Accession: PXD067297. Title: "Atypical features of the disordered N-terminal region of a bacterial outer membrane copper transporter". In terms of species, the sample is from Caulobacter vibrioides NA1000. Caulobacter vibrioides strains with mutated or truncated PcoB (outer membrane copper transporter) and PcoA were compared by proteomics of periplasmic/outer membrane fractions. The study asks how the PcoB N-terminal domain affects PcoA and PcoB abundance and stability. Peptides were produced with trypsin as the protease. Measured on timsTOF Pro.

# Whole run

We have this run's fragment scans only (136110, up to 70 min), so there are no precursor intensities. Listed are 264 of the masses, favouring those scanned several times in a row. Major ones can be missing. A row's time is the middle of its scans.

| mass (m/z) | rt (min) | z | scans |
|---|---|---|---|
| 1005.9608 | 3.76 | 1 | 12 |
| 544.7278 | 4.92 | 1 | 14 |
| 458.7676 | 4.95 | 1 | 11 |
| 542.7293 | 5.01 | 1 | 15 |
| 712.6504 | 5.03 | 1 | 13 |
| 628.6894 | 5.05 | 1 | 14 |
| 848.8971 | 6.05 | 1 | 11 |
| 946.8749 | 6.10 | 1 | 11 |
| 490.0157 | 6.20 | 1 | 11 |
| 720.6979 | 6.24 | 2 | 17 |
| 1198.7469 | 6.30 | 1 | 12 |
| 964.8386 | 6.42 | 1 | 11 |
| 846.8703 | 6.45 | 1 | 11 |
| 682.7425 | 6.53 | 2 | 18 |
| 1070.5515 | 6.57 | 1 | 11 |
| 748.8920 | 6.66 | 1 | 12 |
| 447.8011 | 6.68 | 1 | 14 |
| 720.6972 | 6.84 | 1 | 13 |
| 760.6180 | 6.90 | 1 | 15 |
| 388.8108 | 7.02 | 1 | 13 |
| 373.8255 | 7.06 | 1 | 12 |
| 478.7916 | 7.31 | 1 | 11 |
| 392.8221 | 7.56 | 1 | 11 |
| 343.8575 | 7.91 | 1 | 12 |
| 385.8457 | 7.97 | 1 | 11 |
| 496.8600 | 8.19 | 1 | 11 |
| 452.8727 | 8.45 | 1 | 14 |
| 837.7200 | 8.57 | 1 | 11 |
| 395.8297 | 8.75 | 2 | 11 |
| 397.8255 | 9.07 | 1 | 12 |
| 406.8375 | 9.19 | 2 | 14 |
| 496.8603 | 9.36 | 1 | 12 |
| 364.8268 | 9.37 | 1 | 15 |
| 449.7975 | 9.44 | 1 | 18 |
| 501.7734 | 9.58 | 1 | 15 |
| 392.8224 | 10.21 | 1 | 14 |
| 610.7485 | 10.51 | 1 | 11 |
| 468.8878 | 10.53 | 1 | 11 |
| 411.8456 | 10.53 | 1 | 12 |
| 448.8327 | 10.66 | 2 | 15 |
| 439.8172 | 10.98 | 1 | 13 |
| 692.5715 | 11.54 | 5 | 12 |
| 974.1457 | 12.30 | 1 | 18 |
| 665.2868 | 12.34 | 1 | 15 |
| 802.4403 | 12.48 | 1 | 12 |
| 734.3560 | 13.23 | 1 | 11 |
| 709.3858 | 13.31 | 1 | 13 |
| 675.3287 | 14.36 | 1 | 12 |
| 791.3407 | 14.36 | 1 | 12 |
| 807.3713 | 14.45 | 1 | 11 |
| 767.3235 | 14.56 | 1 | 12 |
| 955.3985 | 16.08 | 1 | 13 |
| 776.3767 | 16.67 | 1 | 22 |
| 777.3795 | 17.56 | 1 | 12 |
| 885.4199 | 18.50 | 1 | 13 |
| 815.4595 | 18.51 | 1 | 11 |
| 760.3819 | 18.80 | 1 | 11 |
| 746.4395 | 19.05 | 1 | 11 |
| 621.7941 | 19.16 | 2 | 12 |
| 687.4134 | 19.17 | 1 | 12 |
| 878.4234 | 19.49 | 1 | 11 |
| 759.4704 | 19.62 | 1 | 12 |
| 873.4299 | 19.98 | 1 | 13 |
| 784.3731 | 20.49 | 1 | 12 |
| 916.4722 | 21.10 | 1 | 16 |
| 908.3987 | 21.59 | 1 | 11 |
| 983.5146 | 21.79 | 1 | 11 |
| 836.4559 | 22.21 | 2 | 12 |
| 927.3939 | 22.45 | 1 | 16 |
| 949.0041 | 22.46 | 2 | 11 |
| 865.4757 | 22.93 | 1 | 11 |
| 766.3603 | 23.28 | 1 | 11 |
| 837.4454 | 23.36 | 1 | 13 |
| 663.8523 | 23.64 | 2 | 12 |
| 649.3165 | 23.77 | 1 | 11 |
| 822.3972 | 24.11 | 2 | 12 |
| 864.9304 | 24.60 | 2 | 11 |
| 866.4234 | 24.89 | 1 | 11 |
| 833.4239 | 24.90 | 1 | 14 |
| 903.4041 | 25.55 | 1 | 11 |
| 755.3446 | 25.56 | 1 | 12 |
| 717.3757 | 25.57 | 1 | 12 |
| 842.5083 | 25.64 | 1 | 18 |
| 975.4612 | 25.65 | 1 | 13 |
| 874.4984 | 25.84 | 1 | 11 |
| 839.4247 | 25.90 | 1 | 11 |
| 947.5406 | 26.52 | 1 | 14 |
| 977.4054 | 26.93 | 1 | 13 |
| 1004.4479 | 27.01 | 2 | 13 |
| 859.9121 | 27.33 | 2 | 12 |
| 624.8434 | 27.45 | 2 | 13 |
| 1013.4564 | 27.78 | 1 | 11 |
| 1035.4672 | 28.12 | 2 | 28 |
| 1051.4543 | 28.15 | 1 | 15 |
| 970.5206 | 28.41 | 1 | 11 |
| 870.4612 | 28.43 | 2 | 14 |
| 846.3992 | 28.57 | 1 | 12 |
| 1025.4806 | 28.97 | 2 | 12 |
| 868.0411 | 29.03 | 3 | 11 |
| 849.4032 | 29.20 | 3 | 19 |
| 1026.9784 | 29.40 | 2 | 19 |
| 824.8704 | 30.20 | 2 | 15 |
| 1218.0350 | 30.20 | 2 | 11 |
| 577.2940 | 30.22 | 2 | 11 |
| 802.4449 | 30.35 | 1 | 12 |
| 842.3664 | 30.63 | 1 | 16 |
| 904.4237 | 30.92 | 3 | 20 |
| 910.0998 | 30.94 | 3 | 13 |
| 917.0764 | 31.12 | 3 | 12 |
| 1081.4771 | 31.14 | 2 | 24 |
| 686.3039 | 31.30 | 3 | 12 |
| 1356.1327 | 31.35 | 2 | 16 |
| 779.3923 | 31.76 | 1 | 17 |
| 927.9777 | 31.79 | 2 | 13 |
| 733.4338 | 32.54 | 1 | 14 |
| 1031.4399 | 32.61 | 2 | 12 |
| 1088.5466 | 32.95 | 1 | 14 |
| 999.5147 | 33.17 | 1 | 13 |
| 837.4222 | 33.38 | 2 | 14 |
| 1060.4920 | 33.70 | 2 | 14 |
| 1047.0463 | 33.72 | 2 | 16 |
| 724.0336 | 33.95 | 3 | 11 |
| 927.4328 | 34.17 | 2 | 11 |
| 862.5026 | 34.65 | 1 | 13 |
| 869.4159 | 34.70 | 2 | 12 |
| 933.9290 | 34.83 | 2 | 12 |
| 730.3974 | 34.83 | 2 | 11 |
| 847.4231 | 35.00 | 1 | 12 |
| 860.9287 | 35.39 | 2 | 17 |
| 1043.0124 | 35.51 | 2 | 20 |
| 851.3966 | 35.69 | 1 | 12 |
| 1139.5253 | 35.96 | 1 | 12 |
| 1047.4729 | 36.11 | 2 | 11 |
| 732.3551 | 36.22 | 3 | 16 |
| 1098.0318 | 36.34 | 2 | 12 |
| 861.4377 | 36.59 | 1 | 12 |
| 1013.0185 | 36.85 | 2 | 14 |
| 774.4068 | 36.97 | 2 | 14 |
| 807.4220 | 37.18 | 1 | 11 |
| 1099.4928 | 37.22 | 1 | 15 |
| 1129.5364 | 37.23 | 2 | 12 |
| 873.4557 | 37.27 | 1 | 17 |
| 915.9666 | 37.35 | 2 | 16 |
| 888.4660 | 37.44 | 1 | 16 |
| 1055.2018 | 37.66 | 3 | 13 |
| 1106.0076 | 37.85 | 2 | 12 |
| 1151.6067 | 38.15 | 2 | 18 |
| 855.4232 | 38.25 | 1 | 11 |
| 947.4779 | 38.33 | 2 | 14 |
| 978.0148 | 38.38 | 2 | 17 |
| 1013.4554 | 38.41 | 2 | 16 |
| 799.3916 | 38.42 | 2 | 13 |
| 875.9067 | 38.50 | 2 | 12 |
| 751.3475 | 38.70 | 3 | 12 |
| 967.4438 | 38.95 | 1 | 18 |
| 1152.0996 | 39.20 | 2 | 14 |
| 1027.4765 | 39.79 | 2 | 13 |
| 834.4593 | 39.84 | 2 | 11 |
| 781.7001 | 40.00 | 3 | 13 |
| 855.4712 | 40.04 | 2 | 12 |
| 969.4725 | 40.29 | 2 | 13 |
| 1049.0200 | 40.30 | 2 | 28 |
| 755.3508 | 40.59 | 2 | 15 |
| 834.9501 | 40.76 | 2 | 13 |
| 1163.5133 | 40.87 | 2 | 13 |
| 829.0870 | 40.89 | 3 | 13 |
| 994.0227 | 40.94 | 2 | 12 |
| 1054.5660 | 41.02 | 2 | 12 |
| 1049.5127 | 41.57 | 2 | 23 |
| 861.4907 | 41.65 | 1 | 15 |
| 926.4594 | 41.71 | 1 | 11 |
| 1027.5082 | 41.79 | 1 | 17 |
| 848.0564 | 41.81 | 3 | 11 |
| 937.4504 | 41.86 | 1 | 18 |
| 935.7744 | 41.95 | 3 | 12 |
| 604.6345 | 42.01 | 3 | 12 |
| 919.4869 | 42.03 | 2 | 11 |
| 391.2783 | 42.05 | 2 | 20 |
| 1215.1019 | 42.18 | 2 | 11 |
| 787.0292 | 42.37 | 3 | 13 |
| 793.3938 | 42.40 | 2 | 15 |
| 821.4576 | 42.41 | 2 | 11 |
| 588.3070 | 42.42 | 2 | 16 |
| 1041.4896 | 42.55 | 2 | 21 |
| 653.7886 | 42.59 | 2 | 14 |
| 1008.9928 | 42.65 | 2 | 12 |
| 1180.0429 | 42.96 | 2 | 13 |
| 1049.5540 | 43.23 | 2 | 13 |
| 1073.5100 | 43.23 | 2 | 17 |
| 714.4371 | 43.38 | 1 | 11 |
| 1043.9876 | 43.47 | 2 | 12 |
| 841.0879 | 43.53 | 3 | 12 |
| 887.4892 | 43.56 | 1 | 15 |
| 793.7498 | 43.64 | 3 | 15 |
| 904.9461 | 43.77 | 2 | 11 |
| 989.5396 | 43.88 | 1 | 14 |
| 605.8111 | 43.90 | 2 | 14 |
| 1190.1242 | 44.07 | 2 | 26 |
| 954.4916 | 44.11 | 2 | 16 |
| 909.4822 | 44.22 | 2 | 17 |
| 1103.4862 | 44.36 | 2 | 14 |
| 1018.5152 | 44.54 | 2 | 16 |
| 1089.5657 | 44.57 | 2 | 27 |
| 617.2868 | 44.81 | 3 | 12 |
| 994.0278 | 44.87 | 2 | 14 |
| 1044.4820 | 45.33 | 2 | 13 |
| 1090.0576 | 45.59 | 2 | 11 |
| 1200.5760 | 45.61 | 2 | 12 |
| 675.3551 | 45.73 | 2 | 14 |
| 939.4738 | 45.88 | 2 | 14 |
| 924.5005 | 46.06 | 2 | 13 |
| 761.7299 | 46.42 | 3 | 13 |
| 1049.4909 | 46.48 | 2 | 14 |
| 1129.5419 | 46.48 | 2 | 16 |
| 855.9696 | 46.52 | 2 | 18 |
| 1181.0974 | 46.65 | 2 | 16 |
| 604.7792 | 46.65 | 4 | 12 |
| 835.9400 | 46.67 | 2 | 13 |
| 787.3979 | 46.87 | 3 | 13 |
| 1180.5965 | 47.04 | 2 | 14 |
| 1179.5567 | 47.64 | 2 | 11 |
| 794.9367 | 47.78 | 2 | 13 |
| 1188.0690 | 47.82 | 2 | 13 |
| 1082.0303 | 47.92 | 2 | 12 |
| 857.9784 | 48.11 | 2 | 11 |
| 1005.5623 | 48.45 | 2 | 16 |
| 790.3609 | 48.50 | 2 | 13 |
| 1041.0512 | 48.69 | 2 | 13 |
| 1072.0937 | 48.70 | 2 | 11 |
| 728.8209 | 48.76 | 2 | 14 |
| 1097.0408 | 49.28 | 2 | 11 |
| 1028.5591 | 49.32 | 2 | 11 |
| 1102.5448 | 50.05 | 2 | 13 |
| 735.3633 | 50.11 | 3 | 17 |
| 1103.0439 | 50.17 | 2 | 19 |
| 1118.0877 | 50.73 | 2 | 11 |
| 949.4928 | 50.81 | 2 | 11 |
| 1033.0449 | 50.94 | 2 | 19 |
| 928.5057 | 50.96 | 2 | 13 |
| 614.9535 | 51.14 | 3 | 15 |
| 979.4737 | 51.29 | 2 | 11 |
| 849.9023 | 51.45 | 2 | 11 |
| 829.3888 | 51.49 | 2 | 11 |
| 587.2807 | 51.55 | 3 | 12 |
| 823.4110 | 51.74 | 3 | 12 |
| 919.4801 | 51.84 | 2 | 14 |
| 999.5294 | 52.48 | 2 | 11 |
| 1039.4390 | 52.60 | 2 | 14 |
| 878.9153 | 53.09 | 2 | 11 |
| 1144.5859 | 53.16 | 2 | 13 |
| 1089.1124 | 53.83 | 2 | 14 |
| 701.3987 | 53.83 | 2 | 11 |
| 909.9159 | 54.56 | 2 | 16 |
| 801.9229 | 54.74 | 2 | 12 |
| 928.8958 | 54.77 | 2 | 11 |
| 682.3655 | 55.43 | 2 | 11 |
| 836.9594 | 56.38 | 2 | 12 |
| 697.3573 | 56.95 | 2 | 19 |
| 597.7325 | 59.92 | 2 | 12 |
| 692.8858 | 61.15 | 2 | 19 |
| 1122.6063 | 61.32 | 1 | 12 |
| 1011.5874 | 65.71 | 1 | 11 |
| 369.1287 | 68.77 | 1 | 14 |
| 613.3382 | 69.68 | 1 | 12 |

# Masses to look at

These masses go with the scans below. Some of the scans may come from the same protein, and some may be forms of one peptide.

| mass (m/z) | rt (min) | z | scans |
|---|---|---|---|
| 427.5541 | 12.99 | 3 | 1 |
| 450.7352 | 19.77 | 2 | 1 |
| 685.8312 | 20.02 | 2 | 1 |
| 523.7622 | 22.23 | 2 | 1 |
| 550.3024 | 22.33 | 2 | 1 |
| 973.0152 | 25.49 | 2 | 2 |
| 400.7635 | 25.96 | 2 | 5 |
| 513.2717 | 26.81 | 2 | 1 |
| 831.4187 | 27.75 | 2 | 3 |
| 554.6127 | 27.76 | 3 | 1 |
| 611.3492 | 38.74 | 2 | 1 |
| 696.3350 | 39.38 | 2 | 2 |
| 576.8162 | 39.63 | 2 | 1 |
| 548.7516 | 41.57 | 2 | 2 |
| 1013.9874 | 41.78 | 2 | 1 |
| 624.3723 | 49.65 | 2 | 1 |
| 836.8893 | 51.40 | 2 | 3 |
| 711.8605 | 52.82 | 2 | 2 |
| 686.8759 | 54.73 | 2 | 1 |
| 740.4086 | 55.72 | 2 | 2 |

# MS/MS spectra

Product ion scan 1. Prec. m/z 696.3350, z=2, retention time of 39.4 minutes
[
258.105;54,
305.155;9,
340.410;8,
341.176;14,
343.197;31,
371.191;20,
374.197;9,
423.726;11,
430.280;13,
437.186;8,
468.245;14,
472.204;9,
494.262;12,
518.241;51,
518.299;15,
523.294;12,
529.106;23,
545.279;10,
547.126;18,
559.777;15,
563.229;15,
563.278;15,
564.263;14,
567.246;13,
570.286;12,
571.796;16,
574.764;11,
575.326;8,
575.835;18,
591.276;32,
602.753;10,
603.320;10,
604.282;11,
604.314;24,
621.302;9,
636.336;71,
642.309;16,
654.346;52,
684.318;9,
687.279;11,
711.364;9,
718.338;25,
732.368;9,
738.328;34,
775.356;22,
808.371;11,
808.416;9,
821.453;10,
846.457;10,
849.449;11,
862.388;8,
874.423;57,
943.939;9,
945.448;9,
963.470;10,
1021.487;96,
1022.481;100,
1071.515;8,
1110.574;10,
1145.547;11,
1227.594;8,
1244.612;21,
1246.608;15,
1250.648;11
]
Ions assigned:
mz,ion
518.241,y5+
738.328,y7+ +GY
1021.487,y10+ +PSV
258.105,b3+ +GEA
371.191,b4+ +L
468.245,b5+ +P
654.346,b7+ +SV
711.364,b8+ +G
874.423,b9+ +Y
1145.547,b12+ +VDG
1244.612,b13+ +V
636.336,b7-H2O+
343.197,a4+
1022.481,y10+ iso1
Peptide candidates:
1. GEALPSVGYVDGVE 0.99
Source protein: Myo-inositol 2-dehydrogenase IdhA (idhA, A0A0H3C7V9)

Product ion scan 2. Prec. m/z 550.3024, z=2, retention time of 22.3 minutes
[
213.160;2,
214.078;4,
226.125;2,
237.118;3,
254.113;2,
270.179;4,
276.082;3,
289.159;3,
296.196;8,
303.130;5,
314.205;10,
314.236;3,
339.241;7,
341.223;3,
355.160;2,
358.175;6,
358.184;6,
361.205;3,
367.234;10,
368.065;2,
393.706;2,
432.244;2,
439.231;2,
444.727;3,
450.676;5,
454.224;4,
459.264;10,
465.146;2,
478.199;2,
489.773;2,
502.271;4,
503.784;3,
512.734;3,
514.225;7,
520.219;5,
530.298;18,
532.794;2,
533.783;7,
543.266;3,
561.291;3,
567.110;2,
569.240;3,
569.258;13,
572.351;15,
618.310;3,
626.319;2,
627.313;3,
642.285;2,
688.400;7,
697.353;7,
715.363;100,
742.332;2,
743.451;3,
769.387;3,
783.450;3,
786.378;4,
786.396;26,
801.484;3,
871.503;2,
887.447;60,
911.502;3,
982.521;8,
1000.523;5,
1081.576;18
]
Ions assigned:
mz,ion
361.205,y3+ +VDK
432.244,y4+ +A
561.291,y5+ +E
618.310,y6+ +G
715.363,y7+ +P
358.184,y7++
786.396,y8+ +A
393.706,y8++
887.447,y9+ +T
1000.523,y10+ +L
213.160,b2+ +VL
314.205,b3+ +T
697.353,y7-H2O+
769.387,y8-NH3+
982.521,y10-H2O+
296.196,b3-H2O+
367.234,b4-H2O+
355.160,internal APGE
569.258,internal PGEAVD
Peptide candidates:
1. VLTAPGEAVDK 0.99
Source protein: UvrABC system protein B (uvrB, A0A0H3CCA9)

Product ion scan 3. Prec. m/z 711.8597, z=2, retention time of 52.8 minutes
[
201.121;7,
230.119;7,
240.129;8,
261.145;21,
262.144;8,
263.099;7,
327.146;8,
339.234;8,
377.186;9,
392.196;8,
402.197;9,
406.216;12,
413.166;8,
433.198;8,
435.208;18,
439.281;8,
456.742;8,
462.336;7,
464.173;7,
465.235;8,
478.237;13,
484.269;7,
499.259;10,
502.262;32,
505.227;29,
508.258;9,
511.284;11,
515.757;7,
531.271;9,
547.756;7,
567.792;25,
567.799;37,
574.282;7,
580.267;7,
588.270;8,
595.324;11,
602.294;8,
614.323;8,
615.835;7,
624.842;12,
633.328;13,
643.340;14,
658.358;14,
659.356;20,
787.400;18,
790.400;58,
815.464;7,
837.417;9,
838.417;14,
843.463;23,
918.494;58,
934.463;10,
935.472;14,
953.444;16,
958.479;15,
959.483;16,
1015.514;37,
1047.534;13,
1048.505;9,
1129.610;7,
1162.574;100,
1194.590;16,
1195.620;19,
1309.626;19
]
Ions assigned:
mz,ion
261.145,y2+ +LE
465.235,y4+ +GF
580.267,y5+ +D
790.400,y7+ +PL
918.494,y8+ +K
1047.534,y9+ +E
1194.590,y10+ +F
1309.626,y11+ +D
505.227,b4+
633.328,b5+ +K
843.463,b7+ +PL
958.479,b8+ +D
1015.514,b9+ +G
508.258,b9++
1162.574,b10+ +F
515.757,y9-NH3++
499.259,b9-H2O++
201.121,a2+
815.464,a7+
959.483,b8+ iso1
Peptide candidates:
1. IDFEKPLDGFLE 0.99
Source protein: TetR-family transcriptional regulator (CCNA_02691, A0A0H3CAH4)

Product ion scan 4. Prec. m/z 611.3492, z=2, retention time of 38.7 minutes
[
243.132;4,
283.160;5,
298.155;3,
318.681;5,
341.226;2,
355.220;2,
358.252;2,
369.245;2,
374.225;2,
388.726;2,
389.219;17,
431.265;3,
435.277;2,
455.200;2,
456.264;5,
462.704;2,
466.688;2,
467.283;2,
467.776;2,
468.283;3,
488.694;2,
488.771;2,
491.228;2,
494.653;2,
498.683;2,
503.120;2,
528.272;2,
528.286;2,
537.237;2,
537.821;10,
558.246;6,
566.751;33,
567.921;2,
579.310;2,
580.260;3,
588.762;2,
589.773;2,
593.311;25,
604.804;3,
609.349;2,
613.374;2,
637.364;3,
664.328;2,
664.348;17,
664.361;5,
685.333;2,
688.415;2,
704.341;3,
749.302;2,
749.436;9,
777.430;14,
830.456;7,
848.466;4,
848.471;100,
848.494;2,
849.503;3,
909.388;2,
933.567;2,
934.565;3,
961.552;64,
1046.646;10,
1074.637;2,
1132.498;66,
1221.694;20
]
Ions assigned:
mz,ion
374.225,y3+ +LLE
341.226,b3+ +ARL
593.311,b5+ +DH
664.348,b6+ +A
777.430,b7+ +L
389.219,b7++
848.471,b8+ +A
961.552,b9+ +L
1074.637,b10+ +L
537.821,b10++
243.132,y2-H2O+
488.771,y9-H2O++
830.456,b8-H2O+
749.436,a7+
1046.646,a10+
1221.694,parent+
369.245,internal ALAL
Peptide candidates:
1. ARLDHALALLE 0.99
Source protein: TetR-family transcriptional regulator (CCNA_02691, A0A0H3CAH4)

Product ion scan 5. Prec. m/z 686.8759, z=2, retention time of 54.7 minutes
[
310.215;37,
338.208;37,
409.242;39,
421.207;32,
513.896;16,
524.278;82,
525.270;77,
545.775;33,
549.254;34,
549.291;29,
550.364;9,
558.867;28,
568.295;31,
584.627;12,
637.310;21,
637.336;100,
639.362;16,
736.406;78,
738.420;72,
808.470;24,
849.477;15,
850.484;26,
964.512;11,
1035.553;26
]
Ions assigned:
mz,ion
637.336,y5+
736.406,y6+ +V
849.477,y7+ +L
964.512,y8+ +D
1035.553,y9+ +A
338.208,b3+ +[Gln->pyro-Glu]-QLI
409.242,b4+ +A
524.278,b5+ +D
421.207,y3-NH3+
310.215,a3+
Peptide candidates:
1. [Gln->pyro-Glu]-QLIADLVAQQYK 0.90
Source protein: UvrABC system protein B (uvrB, A0A0H3CCA9)

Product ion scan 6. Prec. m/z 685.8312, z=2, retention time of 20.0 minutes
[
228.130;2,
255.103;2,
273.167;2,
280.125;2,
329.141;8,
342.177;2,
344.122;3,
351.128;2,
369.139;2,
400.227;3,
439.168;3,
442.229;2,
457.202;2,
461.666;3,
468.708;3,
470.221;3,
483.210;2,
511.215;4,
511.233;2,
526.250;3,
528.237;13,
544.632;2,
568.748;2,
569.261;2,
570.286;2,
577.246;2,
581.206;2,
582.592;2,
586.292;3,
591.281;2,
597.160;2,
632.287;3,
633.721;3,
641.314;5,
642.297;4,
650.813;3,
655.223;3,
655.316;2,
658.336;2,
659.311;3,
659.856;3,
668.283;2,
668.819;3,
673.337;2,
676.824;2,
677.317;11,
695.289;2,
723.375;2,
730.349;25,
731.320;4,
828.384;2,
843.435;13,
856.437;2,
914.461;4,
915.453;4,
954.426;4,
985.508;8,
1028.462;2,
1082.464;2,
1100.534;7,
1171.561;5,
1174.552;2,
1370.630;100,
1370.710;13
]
Ions assigned:
mz,ion
400.227,y4+
586.292,y6+ +AD
673.337,y7+ +S
730.349,y8+ +G
843.435,y9+ +L
914.461,y10+ +A
985.508,y11+ +A
1100.534,y12+ +D
1171.561,y13+ +A
457.202,b5+
528.237,b6+ +A
641.314,b7+ +L
1028.462,b12+
569.261,y6-NH3+
655.316,y7-H2O+
369.139,b4-NH3+
511.215,b6-NH3+
954.426,b11-NH3+
1082.464,b13-NH3+
676.824,parent-H2O++
677.317,parent-NH3++
Peptide candidates:
1. AQADAALGSADGAPR 0.99
Source protein: TetR-family transcriptional regulator (CCNA_02691, A0A0H3CAH4)

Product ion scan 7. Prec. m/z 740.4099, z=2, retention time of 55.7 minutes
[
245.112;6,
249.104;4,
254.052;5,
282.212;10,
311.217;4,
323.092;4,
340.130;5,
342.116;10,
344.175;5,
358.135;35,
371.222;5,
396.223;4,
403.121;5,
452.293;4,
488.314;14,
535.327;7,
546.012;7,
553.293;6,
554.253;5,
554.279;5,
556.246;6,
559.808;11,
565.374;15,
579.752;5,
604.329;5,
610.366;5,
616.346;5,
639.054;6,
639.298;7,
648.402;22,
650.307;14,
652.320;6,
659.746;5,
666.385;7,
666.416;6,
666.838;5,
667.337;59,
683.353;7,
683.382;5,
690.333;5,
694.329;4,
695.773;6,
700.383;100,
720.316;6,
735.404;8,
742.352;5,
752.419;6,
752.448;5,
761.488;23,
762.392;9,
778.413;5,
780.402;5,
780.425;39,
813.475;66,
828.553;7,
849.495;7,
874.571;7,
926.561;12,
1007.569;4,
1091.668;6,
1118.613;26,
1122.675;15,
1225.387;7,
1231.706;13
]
Ions assigned:
mz,ion
249.104,y2+ +TE
700.383,y6+
813.475,y7+ +L
926.561,y8+ +I
1122.675,y10+ +PV
358.135,b4+
554.253,b6+ +PV
667.337,b7+ +I
780.425,b8+ +L
1118.613,b11+ +PQL
1231.706,b12+ +L
683.353,y6-NH3+
340.130,b4-H2O+
650.307,b7-NH3+
648.402,internal PVILPQ
Peptide candidates:
1. NGGEPVILPQLLTE 0.90
Source protein: Thiol:disulfide interchange protein DsbD (CCNA_00217, A0A0H3C693)

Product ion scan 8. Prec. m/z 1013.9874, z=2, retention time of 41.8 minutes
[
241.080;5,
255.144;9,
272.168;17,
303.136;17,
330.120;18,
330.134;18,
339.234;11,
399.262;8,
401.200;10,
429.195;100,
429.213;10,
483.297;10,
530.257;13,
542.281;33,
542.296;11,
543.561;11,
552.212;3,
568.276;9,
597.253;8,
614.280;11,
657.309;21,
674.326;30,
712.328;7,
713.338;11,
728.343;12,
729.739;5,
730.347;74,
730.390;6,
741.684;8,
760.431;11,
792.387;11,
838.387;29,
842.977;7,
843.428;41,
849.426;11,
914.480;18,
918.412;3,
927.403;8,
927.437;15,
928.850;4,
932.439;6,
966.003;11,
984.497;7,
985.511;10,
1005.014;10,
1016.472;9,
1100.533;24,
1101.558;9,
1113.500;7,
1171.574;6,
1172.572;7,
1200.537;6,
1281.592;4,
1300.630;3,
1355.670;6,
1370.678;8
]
Relative to scan 6, the neutral mass is about 656.31 Da heavier. Recurring here: scan 6's y8+, y9+, y10+, y11+, y12+ and y13+. Shifted by that mass: that scan's b5+ to 1113.500 (b11+ here).
Ions assigned:
mz,ion
272.168,y2+ +PR
730.347,y8+
843.428,y9+ +L
914.480,y10+ +A
985.511,y11+ +A
1100.533,y12+ +D
1171.574,y13+ +A
1370.678,y15+ +AQ
849.426,y18++ +VLD
330.134,b3+ +[Acetyl]-TDA
429.195,b4+ +V
542.281,b5+ +L
657.309,b6+ +D
728.343,b7+ +A
927.437,b9+ +QA
1113.500,b11+ +DA
255.144,y2-NH3+
568.276,y6-H2O+
712.328,y8-H2O+
241.080,b2-H2O+
838.387,b8-H2O+
401.200,a4+
1172.572,y13+ iso1
Peptide candidates:
1. [Acetyl]-TDAVLDAQADAALGSADGAPR 0.99
Source protein: TetR-family transcriptional regulator (CCNA_02691, A0A0H3CAH4)

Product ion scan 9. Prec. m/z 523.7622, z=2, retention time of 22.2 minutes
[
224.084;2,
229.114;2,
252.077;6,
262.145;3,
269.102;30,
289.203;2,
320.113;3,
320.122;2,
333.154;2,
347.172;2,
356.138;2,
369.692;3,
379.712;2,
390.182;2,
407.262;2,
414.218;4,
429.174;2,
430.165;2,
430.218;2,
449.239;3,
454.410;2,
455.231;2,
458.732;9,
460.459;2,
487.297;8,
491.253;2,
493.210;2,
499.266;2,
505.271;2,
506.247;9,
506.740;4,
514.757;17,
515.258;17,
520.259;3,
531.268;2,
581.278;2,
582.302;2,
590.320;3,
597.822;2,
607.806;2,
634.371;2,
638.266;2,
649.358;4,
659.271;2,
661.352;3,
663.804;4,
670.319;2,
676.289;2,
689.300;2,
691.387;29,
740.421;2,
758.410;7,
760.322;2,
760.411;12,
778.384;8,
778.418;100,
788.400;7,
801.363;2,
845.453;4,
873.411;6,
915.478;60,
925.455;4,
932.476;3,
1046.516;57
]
Ions assigned:
mz,ion
487.297,y4+
634.371,y5+ +F
691.387,y6+ +G
778.418,y7+ +S
915.478,y8+ +H
356.138,b3+ +MHS
760.411,y7-H2O+
449.239,y8-H2O++
514.757,parent-H2O++
1046.516,parent+
333.154,internal GFQ
347.172,internal FQA
515.258,parent-H2O++ iso1
Peptide candidates:
1. MHSGFQALR 0.99
Source protein: Glutathione S-transferase (CCNA_02569, A0A0H3CA44)

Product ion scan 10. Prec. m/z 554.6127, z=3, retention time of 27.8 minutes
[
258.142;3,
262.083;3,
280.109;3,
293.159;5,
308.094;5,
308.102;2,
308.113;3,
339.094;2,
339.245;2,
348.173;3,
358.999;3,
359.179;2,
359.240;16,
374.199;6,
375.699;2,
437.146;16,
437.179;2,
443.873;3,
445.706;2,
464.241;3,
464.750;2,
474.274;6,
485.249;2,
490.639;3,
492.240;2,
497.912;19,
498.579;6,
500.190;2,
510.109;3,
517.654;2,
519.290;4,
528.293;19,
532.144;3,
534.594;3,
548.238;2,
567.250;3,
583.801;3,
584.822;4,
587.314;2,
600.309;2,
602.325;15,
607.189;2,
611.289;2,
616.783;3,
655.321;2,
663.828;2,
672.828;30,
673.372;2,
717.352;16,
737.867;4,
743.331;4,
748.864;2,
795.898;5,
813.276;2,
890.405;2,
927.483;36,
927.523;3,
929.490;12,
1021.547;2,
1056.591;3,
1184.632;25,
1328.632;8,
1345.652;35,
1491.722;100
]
Ions assigned:
mz,ion
359.240,y3+ +LAR
602.325,y5+ +QD
717.352,y6+ +D
359.179,y6++
927.483,y8+ +PI
464.241,y8++
528.293,y9++ +K
1184.632,y10+ +E
672.828,y11++ +C[Carbamidomethyl]
1491.722,y12+ +F
497.912,y12+++
795.898,y13++ +V
519.290,y9-H2O++
663.828,y11-H2O++
258.142,internal EK
437.146,internal FC[Carbamidomethyl]E
Peptide candidates:
1. AVFC[Carbamidomethyl]EKPIDQDLAR 0.99
Source protein: Myo-inositol 2-dehydrogenase IdhA (idhA, A0A0H3C7V9)

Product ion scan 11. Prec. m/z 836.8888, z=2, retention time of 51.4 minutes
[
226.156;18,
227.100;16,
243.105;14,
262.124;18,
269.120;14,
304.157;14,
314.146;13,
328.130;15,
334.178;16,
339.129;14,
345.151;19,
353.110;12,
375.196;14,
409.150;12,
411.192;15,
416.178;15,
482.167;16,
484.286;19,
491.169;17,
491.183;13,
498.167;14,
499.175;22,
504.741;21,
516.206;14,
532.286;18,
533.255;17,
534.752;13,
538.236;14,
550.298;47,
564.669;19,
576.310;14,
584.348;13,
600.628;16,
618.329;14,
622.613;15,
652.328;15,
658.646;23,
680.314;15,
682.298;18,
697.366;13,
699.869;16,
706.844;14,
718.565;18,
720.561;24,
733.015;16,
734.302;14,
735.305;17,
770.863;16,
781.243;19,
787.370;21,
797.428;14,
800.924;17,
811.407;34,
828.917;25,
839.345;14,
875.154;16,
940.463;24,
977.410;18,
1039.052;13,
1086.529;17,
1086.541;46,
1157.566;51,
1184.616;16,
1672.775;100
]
Ions assigned:
mz,ion
550.298,y4+
697.366,y5+ +F
811.407,y6+ +N
1086.541,y8+ +FQ
1157.566,y9+ +A
680.314,y11++ +SD
243.105,b3+ +NGA
314.146,b4+ +A
516.206,b6+ +SD
734.302,b8+ +AF
532.286,y4-H2O+
706.844,y12-H2O++
770.863,y14-H2O++
499.175,b6-NH3+
1672.775,parent+
Peptide candidates:
1. NGAASDAFQNFFLDR 0.99
Source protein: Myo-inositol 2-dehydrogenase IdhA (idhA, A0A0H3C7V9)

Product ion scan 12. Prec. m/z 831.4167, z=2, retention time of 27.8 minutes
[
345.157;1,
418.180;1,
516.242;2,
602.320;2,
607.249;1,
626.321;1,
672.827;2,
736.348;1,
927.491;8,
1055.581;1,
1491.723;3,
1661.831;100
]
Same neutral mass as scan 10, at another charge and at about the same time. Shared peaks include scan 10's y5+, y8+, y11++ and y12+.
Ions assigned:
mz,ion
602.320,y5+
927.491,y8+ +PID
1055.581,y9+ +K
672.827,y11++ +C[Carbamidomethyl]E
1491.723,y12+ +F
607.249,b5+
1661.831,parent+
Peptide candidates:
1. AVFC[Carbamidomethyl]EKPIDQDLAR 0.90
Source protein: Myo-inositol 2-dehydrogenase IdhA (idhA, A0A0H3C7V9)

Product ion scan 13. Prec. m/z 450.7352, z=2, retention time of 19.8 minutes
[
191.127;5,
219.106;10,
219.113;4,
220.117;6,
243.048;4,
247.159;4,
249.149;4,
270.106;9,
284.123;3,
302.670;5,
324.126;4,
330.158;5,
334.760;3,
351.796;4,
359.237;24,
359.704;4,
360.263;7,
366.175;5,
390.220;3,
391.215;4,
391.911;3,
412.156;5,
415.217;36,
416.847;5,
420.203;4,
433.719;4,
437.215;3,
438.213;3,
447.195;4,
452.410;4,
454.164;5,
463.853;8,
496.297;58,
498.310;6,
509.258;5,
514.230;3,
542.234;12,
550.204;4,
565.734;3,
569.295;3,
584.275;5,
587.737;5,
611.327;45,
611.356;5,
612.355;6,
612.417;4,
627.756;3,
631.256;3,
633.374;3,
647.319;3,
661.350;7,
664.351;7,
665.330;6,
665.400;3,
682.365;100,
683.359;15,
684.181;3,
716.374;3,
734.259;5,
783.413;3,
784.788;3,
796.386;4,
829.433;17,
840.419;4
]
Ions assigned:
mz,ion
359.237,y3+ +LAR
496.297,y4+ +H
611.327,y5+ +D
682.365,y6+ +A
829.433,y7+ +F
415.217,y7++
219.113,b2+ +AF
542.234,b5+ +ADH
664.351,y6-H2O+
665.330,y6-NH3+
366.175,internal DHL
437.215,internal ADHL
Peptide candidates:
1. AFADHLAR 0.99
Source protein: Ribosomal RNA large subunit methyltransferase H (rlmH, Q9A2X3)

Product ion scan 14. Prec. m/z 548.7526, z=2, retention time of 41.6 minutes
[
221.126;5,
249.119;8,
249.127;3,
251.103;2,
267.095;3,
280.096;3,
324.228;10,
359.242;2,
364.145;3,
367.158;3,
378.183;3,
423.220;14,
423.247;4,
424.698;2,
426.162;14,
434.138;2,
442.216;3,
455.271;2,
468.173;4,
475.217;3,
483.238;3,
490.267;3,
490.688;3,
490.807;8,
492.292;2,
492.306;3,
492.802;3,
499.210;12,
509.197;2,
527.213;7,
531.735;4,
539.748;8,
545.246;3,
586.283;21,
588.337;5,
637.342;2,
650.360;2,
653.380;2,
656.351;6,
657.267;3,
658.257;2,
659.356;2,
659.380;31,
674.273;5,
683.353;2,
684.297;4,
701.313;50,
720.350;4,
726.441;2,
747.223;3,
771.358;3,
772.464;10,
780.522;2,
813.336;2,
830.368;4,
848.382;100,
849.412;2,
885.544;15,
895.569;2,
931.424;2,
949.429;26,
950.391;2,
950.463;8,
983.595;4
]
Ions assigned:
mz,ion
423.220,y3+ +FEK
586.283,y4+ +Y
701.313,y5+ +D
848.382,y6+ +F
424.698,y6++
949.429,y7+ +T
475.217,y7++
249.127,b2+ +FT
674.273,b5+ +FDY
950.391,b7+ +FE
684.297,y5-NH3+
830.368,y6-H2O+
931.424,y7-H2O+
378.183,b3-H2O+
221.126,a2+
539.748,parent-H2O++
426.162,internal FDY
527.213,internal TFDY
Peptide candidates:
1. FTFDYFEK 0.99
Source protein: TetR-family transcriptional regulator (CCNA_02691, A0A0H3CAH4)

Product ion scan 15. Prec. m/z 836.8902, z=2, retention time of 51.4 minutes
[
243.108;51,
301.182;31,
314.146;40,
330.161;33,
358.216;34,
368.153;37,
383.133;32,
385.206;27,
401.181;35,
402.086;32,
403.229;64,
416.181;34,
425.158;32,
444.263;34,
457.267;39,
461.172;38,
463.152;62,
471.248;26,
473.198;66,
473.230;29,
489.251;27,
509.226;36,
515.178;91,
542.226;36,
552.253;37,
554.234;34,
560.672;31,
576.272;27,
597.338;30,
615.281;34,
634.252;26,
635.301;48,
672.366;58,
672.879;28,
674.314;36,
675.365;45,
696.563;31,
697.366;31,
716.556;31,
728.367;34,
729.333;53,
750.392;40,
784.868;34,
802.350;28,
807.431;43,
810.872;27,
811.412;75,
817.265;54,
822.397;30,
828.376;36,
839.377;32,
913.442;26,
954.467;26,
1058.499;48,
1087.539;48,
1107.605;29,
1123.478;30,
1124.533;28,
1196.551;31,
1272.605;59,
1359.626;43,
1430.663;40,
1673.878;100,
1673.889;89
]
The same precursor as scan 11 and at about the same time. Shared peaks include that scan's b3+, b4+, y5+ and y6+.
Ions assigned:
mz,ion
403.229,y3+ +LDR
697.366,y5+ +FF
811.412,y6+ +N
1272.605,y10+
1359.626,y11+ +S
1430.663,y12+ +A
243.108,b3+ +NGA
314.146,b4+ +A
401.181,b5+ +S
1123.478,b11+
828.376,parent-NH3++
Peptide candidates:
1. NGAASDAFQNFFLDR 0.99
Source protein: Myo-inositol 2-dehydrogenase IdhA (idhA, A0A0H3C7V9)

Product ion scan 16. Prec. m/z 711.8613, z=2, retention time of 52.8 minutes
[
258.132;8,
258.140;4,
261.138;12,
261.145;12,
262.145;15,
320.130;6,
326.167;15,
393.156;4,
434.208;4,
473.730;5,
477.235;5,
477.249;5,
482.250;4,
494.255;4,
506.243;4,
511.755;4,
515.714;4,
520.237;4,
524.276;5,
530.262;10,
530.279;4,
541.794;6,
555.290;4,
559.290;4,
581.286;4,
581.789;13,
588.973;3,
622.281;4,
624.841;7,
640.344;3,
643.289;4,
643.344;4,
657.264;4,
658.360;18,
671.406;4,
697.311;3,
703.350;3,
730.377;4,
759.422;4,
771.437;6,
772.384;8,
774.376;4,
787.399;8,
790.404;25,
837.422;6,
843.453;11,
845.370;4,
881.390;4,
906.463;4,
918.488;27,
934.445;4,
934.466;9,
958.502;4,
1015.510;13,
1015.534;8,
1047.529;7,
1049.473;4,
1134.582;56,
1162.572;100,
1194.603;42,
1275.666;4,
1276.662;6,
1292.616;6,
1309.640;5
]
Same precursor as scan 3 and at about the same time. Recurring here: scan 3's b9+, b10+, y2+, y7+, y8+, y9+, y10+ and y11+.
Ions assigned:
mz,ion
261.145,y2+ +LE
790.404,y7+
918.488,y8+ +K
1047.529,y9+ +E
524.276,y9++
1194.603,y10+ +F
1309.640,y11+ +D
730.377,b6+
843.453,b7+ +L
958.502,b8+ +D
1015.510,b9+ +G
1162.572,b10+ +F
581.789,b10++
1275.666,b11+ +L
772.384,y7-H2O+
1292.616,y11-NH3+
1134.582,a10+
703.350,parent-NH3++
520.237,internal DFEK
530.262,internal PLDGF
643.344,internal PLDGFL
1276.662,b11+ iso1
Peptide candidates:
1. IDFEKPLDGFLE 0.99
Source protein: TetR-family transcriptional regulator (CCNA_02691, A0A0H3CAH4)

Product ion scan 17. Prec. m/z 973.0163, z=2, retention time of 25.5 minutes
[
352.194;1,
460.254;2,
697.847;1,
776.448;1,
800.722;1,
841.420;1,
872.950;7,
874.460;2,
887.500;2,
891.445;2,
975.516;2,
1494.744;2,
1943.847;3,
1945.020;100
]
Ions assigned:
mz,ion
1494.744,y14+
872.950,y16++ +HI
891.445,b8+
841.420,b16-H2O++
1945.020,parent+
Peptide candidates:
1. TVHITSHDPAPPPVSYVK 0.55
2. something unlisted 0.45
Source protein: Myo-inositol 2-dehydrogenase IdhA (idhA, A0A0H3C7V9), if the peptide is right

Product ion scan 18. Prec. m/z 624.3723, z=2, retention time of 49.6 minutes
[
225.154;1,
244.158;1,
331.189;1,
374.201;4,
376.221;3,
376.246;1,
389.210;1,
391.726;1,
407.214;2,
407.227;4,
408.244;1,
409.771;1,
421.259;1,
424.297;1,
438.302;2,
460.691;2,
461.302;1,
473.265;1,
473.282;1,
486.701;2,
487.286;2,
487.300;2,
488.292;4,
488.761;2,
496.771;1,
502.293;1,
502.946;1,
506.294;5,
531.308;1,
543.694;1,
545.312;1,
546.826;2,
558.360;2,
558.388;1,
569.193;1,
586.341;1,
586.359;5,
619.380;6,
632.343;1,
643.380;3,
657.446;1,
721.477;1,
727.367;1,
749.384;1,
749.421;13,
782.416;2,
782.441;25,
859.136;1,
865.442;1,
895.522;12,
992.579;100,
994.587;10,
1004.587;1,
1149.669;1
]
Ions assigned:
mz,ion
407.227,y3+ +YPK
506.294,y4+ +V
619.380,y5+ +L
782.441,y6+ +Y
391.726,y6++
895.522,y7+ +L
992.579,y8+ +P
1004.587,b9+
376.221,internal YLV
586.359,internal PLYLV
749.421,internal PLYLVY
Peptide candidates:
1. VGVPLYLVYPK 0.99
Source protein: Thiol:disulfide interchange protein DsbD (CCNA_00217, A0A0H3C693)

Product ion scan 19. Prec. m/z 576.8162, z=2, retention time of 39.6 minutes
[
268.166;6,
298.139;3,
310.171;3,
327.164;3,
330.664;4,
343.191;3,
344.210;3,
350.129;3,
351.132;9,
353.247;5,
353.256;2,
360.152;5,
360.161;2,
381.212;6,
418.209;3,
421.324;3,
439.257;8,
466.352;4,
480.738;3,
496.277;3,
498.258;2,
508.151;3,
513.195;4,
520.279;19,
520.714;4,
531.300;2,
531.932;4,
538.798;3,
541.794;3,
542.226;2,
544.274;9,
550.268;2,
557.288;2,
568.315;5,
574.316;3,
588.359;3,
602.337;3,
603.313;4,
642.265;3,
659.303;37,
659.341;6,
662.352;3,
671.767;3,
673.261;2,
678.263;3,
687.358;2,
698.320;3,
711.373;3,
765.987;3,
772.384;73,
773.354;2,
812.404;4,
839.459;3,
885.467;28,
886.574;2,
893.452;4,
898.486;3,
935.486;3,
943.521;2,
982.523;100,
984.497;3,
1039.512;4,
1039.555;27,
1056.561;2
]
Ions assigned:
mz,ion
310.171,y2+ +YK
381.212,y3+ +A
544.274,y4+ +Y
659.303,y5+ +D
772.384,y6+ +L
885.467,y7+ +L
982.523,y8+ +P
1039.555,y9+ +G
520.279,y9++
268.166,b3+ +LGP
642.265,y5-NH3+
439.257,internal PLLD
513.195,internal DYAY
Peptide candidates:
1. LGPLLDYAYK 0.99
Source protein: Thiol:disulfide interchange protein DsbD (CCNA_00217, A0A0H3C693)

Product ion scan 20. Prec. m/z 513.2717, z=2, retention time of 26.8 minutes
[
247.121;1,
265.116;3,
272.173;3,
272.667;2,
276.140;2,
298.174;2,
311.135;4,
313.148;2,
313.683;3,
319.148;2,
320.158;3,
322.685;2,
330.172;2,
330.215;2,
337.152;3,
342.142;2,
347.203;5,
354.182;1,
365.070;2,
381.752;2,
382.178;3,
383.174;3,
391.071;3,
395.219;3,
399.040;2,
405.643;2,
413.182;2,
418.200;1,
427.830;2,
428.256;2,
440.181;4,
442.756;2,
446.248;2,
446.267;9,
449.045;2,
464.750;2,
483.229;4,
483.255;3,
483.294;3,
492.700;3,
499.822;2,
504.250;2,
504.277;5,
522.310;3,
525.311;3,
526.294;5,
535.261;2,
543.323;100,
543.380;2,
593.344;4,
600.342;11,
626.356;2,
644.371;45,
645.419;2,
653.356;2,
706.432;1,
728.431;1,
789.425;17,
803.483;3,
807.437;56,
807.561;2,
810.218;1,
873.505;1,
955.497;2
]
Ions assigned:
mz,ion
347.203,y3+ +ATR
446.267,y4+ +V
543.323,y5+ +P
644.371,y6+ +T
322.685,y6++
807.437,y7+ +Y
382.178,b3+ +AFY
483.229,b4+ +T
330.172,y3-NH3+
428.256,y4-H2O+
525.311,y5-H2O+
526.294,y5-NH3+
626.356,y6-H2O+
313.683,y6-H2O++
789.425,y7-H2O+
395.219,y7-H2O++
354.182,a3+
504.277,parent-H2O++
265.116,internal YT
298.174,internal TPV
Peptide candidates:
1. AFYTPVATR 0.99
Source protein: Glutathione S-transferase (CCNA_02569, A0A0H3CA44)

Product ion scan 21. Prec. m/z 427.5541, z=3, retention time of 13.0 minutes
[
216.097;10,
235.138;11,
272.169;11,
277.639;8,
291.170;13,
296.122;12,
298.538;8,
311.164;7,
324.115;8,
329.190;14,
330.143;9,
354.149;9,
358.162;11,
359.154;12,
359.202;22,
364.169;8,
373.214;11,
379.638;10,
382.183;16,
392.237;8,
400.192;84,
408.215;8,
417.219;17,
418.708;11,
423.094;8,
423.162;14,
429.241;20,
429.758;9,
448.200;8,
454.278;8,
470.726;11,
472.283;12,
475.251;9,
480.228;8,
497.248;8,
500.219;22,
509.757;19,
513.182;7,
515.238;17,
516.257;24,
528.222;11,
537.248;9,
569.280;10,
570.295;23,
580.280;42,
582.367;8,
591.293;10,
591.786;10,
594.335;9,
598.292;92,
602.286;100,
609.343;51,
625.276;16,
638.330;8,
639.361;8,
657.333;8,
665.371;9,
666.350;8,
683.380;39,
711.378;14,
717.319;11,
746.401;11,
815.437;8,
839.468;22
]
Ions assigned:
mz,ion
272.169,y2+ +PR
373.214,y3+ +T
472.283,y4+ +V
609.343,y5+ +H
746.401,y6+ +H
417.219,y7++ +S
509.757,y9++ +AN
591.293,y10++ +Y
454.278,y4-H2O+
408.215,y7-H2O++
Peptide candidates:
1. VYANSHHVTPR 0.99
Source protein: UvrABC system protein B (uvrB, A0A0H3CCA9)

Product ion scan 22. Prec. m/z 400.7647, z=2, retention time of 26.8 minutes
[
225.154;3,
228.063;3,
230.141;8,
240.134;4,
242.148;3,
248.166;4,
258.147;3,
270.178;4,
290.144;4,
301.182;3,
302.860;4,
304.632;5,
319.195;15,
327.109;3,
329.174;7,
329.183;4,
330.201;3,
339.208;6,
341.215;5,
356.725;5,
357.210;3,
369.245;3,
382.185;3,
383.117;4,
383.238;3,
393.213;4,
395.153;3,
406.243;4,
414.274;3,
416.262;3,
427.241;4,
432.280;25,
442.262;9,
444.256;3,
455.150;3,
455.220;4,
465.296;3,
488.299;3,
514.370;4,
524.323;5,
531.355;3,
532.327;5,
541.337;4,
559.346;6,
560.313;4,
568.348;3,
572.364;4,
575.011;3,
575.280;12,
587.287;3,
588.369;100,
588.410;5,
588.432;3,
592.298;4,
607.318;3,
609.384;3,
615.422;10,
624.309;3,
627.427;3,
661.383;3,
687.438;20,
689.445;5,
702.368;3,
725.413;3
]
Ions assigned:
mz,ion
319.195,y3+ +ATK
432.280,y4+ +L
531.355,y5+ +V
588.369,y6+ +G
687.438,y7+ +V
270.178,b3+ +LVG
369.245,b4+ +V
301.182,y3-H2O+
414.274,y4-H2O+
341.215,internal GVLA
Peptide candidates:
1. LVGVLATK 0.98
Source protein: Thiol:disulfide interchange protein DsbD (CCNA_00217, A0A0H3C693)

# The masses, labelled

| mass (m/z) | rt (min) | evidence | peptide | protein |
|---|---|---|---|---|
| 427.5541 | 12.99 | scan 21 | VYANSHHVTPR | uvrB |
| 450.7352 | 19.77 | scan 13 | AFADHLAR | rlmH |
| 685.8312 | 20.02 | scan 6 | AQADAALGSADGAPR | TetR-family transcriptional regulator (A0A0H3CAH4) |
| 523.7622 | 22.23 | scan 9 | MHSGFQALR | Glutathione S-transferase (A0A0H3CA44) |
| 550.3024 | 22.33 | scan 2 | VLTAPGEAVDK | uvrB |
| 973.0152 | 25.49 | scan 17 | TVHITSHDPAPPPVSYVK (uncertain) | idhA, if the peptide is right |
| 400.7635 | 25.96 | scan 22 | LVGVLATK | Thiol:disulfide interchange protein DsbD (A0A0H3C693) |
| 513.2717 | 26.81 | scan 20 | AFYTPVATR | Glutathione S-transferase (A0A0H3CA44) |
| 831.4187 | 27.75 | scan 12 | AVFC[Carbamidomethyl]EKPIDQDLAR | idhA |
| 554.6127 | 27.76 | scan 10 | AVFC[Carbamidomethyl]EKPIDQDLAR | idhA |
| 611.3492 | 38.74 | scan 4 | ARLDHALALLE | TetR-family transcriptional regulator (A0A0H3CAH4) |
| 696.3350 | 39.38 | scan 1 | GEALPSVGYVDGVE | idhA |
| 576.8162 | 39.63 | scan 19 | LGPLLDYAYK | Thiol:disulfide interchange protein DsbD (A0A0H3C693) |
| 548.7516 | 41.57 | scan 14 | FTFDYFEK | TetR-family transcriptional regulator (A0A0H3CAH4) |
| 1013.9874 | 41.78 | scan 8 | [Acetyl]-TDAVLDAQADAALGSADGAPR | TetR-family transcriptional regulator (A0A0H3CAH4) |
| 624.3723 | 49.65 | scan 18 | VGVPLYLVYPK | Thiol:disulfide interchange protein DsbD (A0A0H3C693) |
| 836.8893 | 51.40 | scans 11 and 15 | NGAASDAFQNFFLDR | idhA |
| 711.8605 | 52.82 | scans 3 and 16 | IDFEKPLDGFLE | TetR-family transcriptional regulator (A0A0H3CAH4) |
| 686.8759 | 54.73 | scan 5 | [Gln->pyro-Glu]-QLIADLVAQQYK | uvrB |
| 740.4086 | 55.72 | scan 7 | NGGEPVILPQLLTE | Thiol:disulfide interchange protein DsbD (A0A0H3C693) |

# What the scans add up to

- Scans 1, 10, 11, 12 and 15: 3 peptides of Myo-inositol 2-dehydrogenase IdhA (idhA, A0A0H3C7V9). These scans cover residues 87-100, 263-277 and 295-308 of its 328 residues. Scan 17 may belong here too.
- Scans 2, 5 and 21: 3 peptides of UvrABC system protein B (uvrB, A0A0H3CCA9). These scans cover residues 213-224, 285-295 and 716-726 of its 749 residues.
- Scans 3, 4, 6, 8, 14 and 16: 5 peptides of TetR-family transcriptional regulator (CCNA_02691, A0A0H3CAH4). These scans cover residues 2-22, 96-107, 111-118 and 210-220 of its 230 residues.
- Scans 7, 18, 19 and 22: 4 peptides of Thiol:disulfide interchange protein DsbD (CCNA_00217, A0A0H3C693). These scans cover residues 102-111, 261-268 and 680-704 of its 716 residues.
- Scans 9 and 20: 2 peptides of Glutathione S-transferase (CCNA_02569, A0A0H3CA44). These scans cover residues 101-109 and 161-169 of its 209 residues.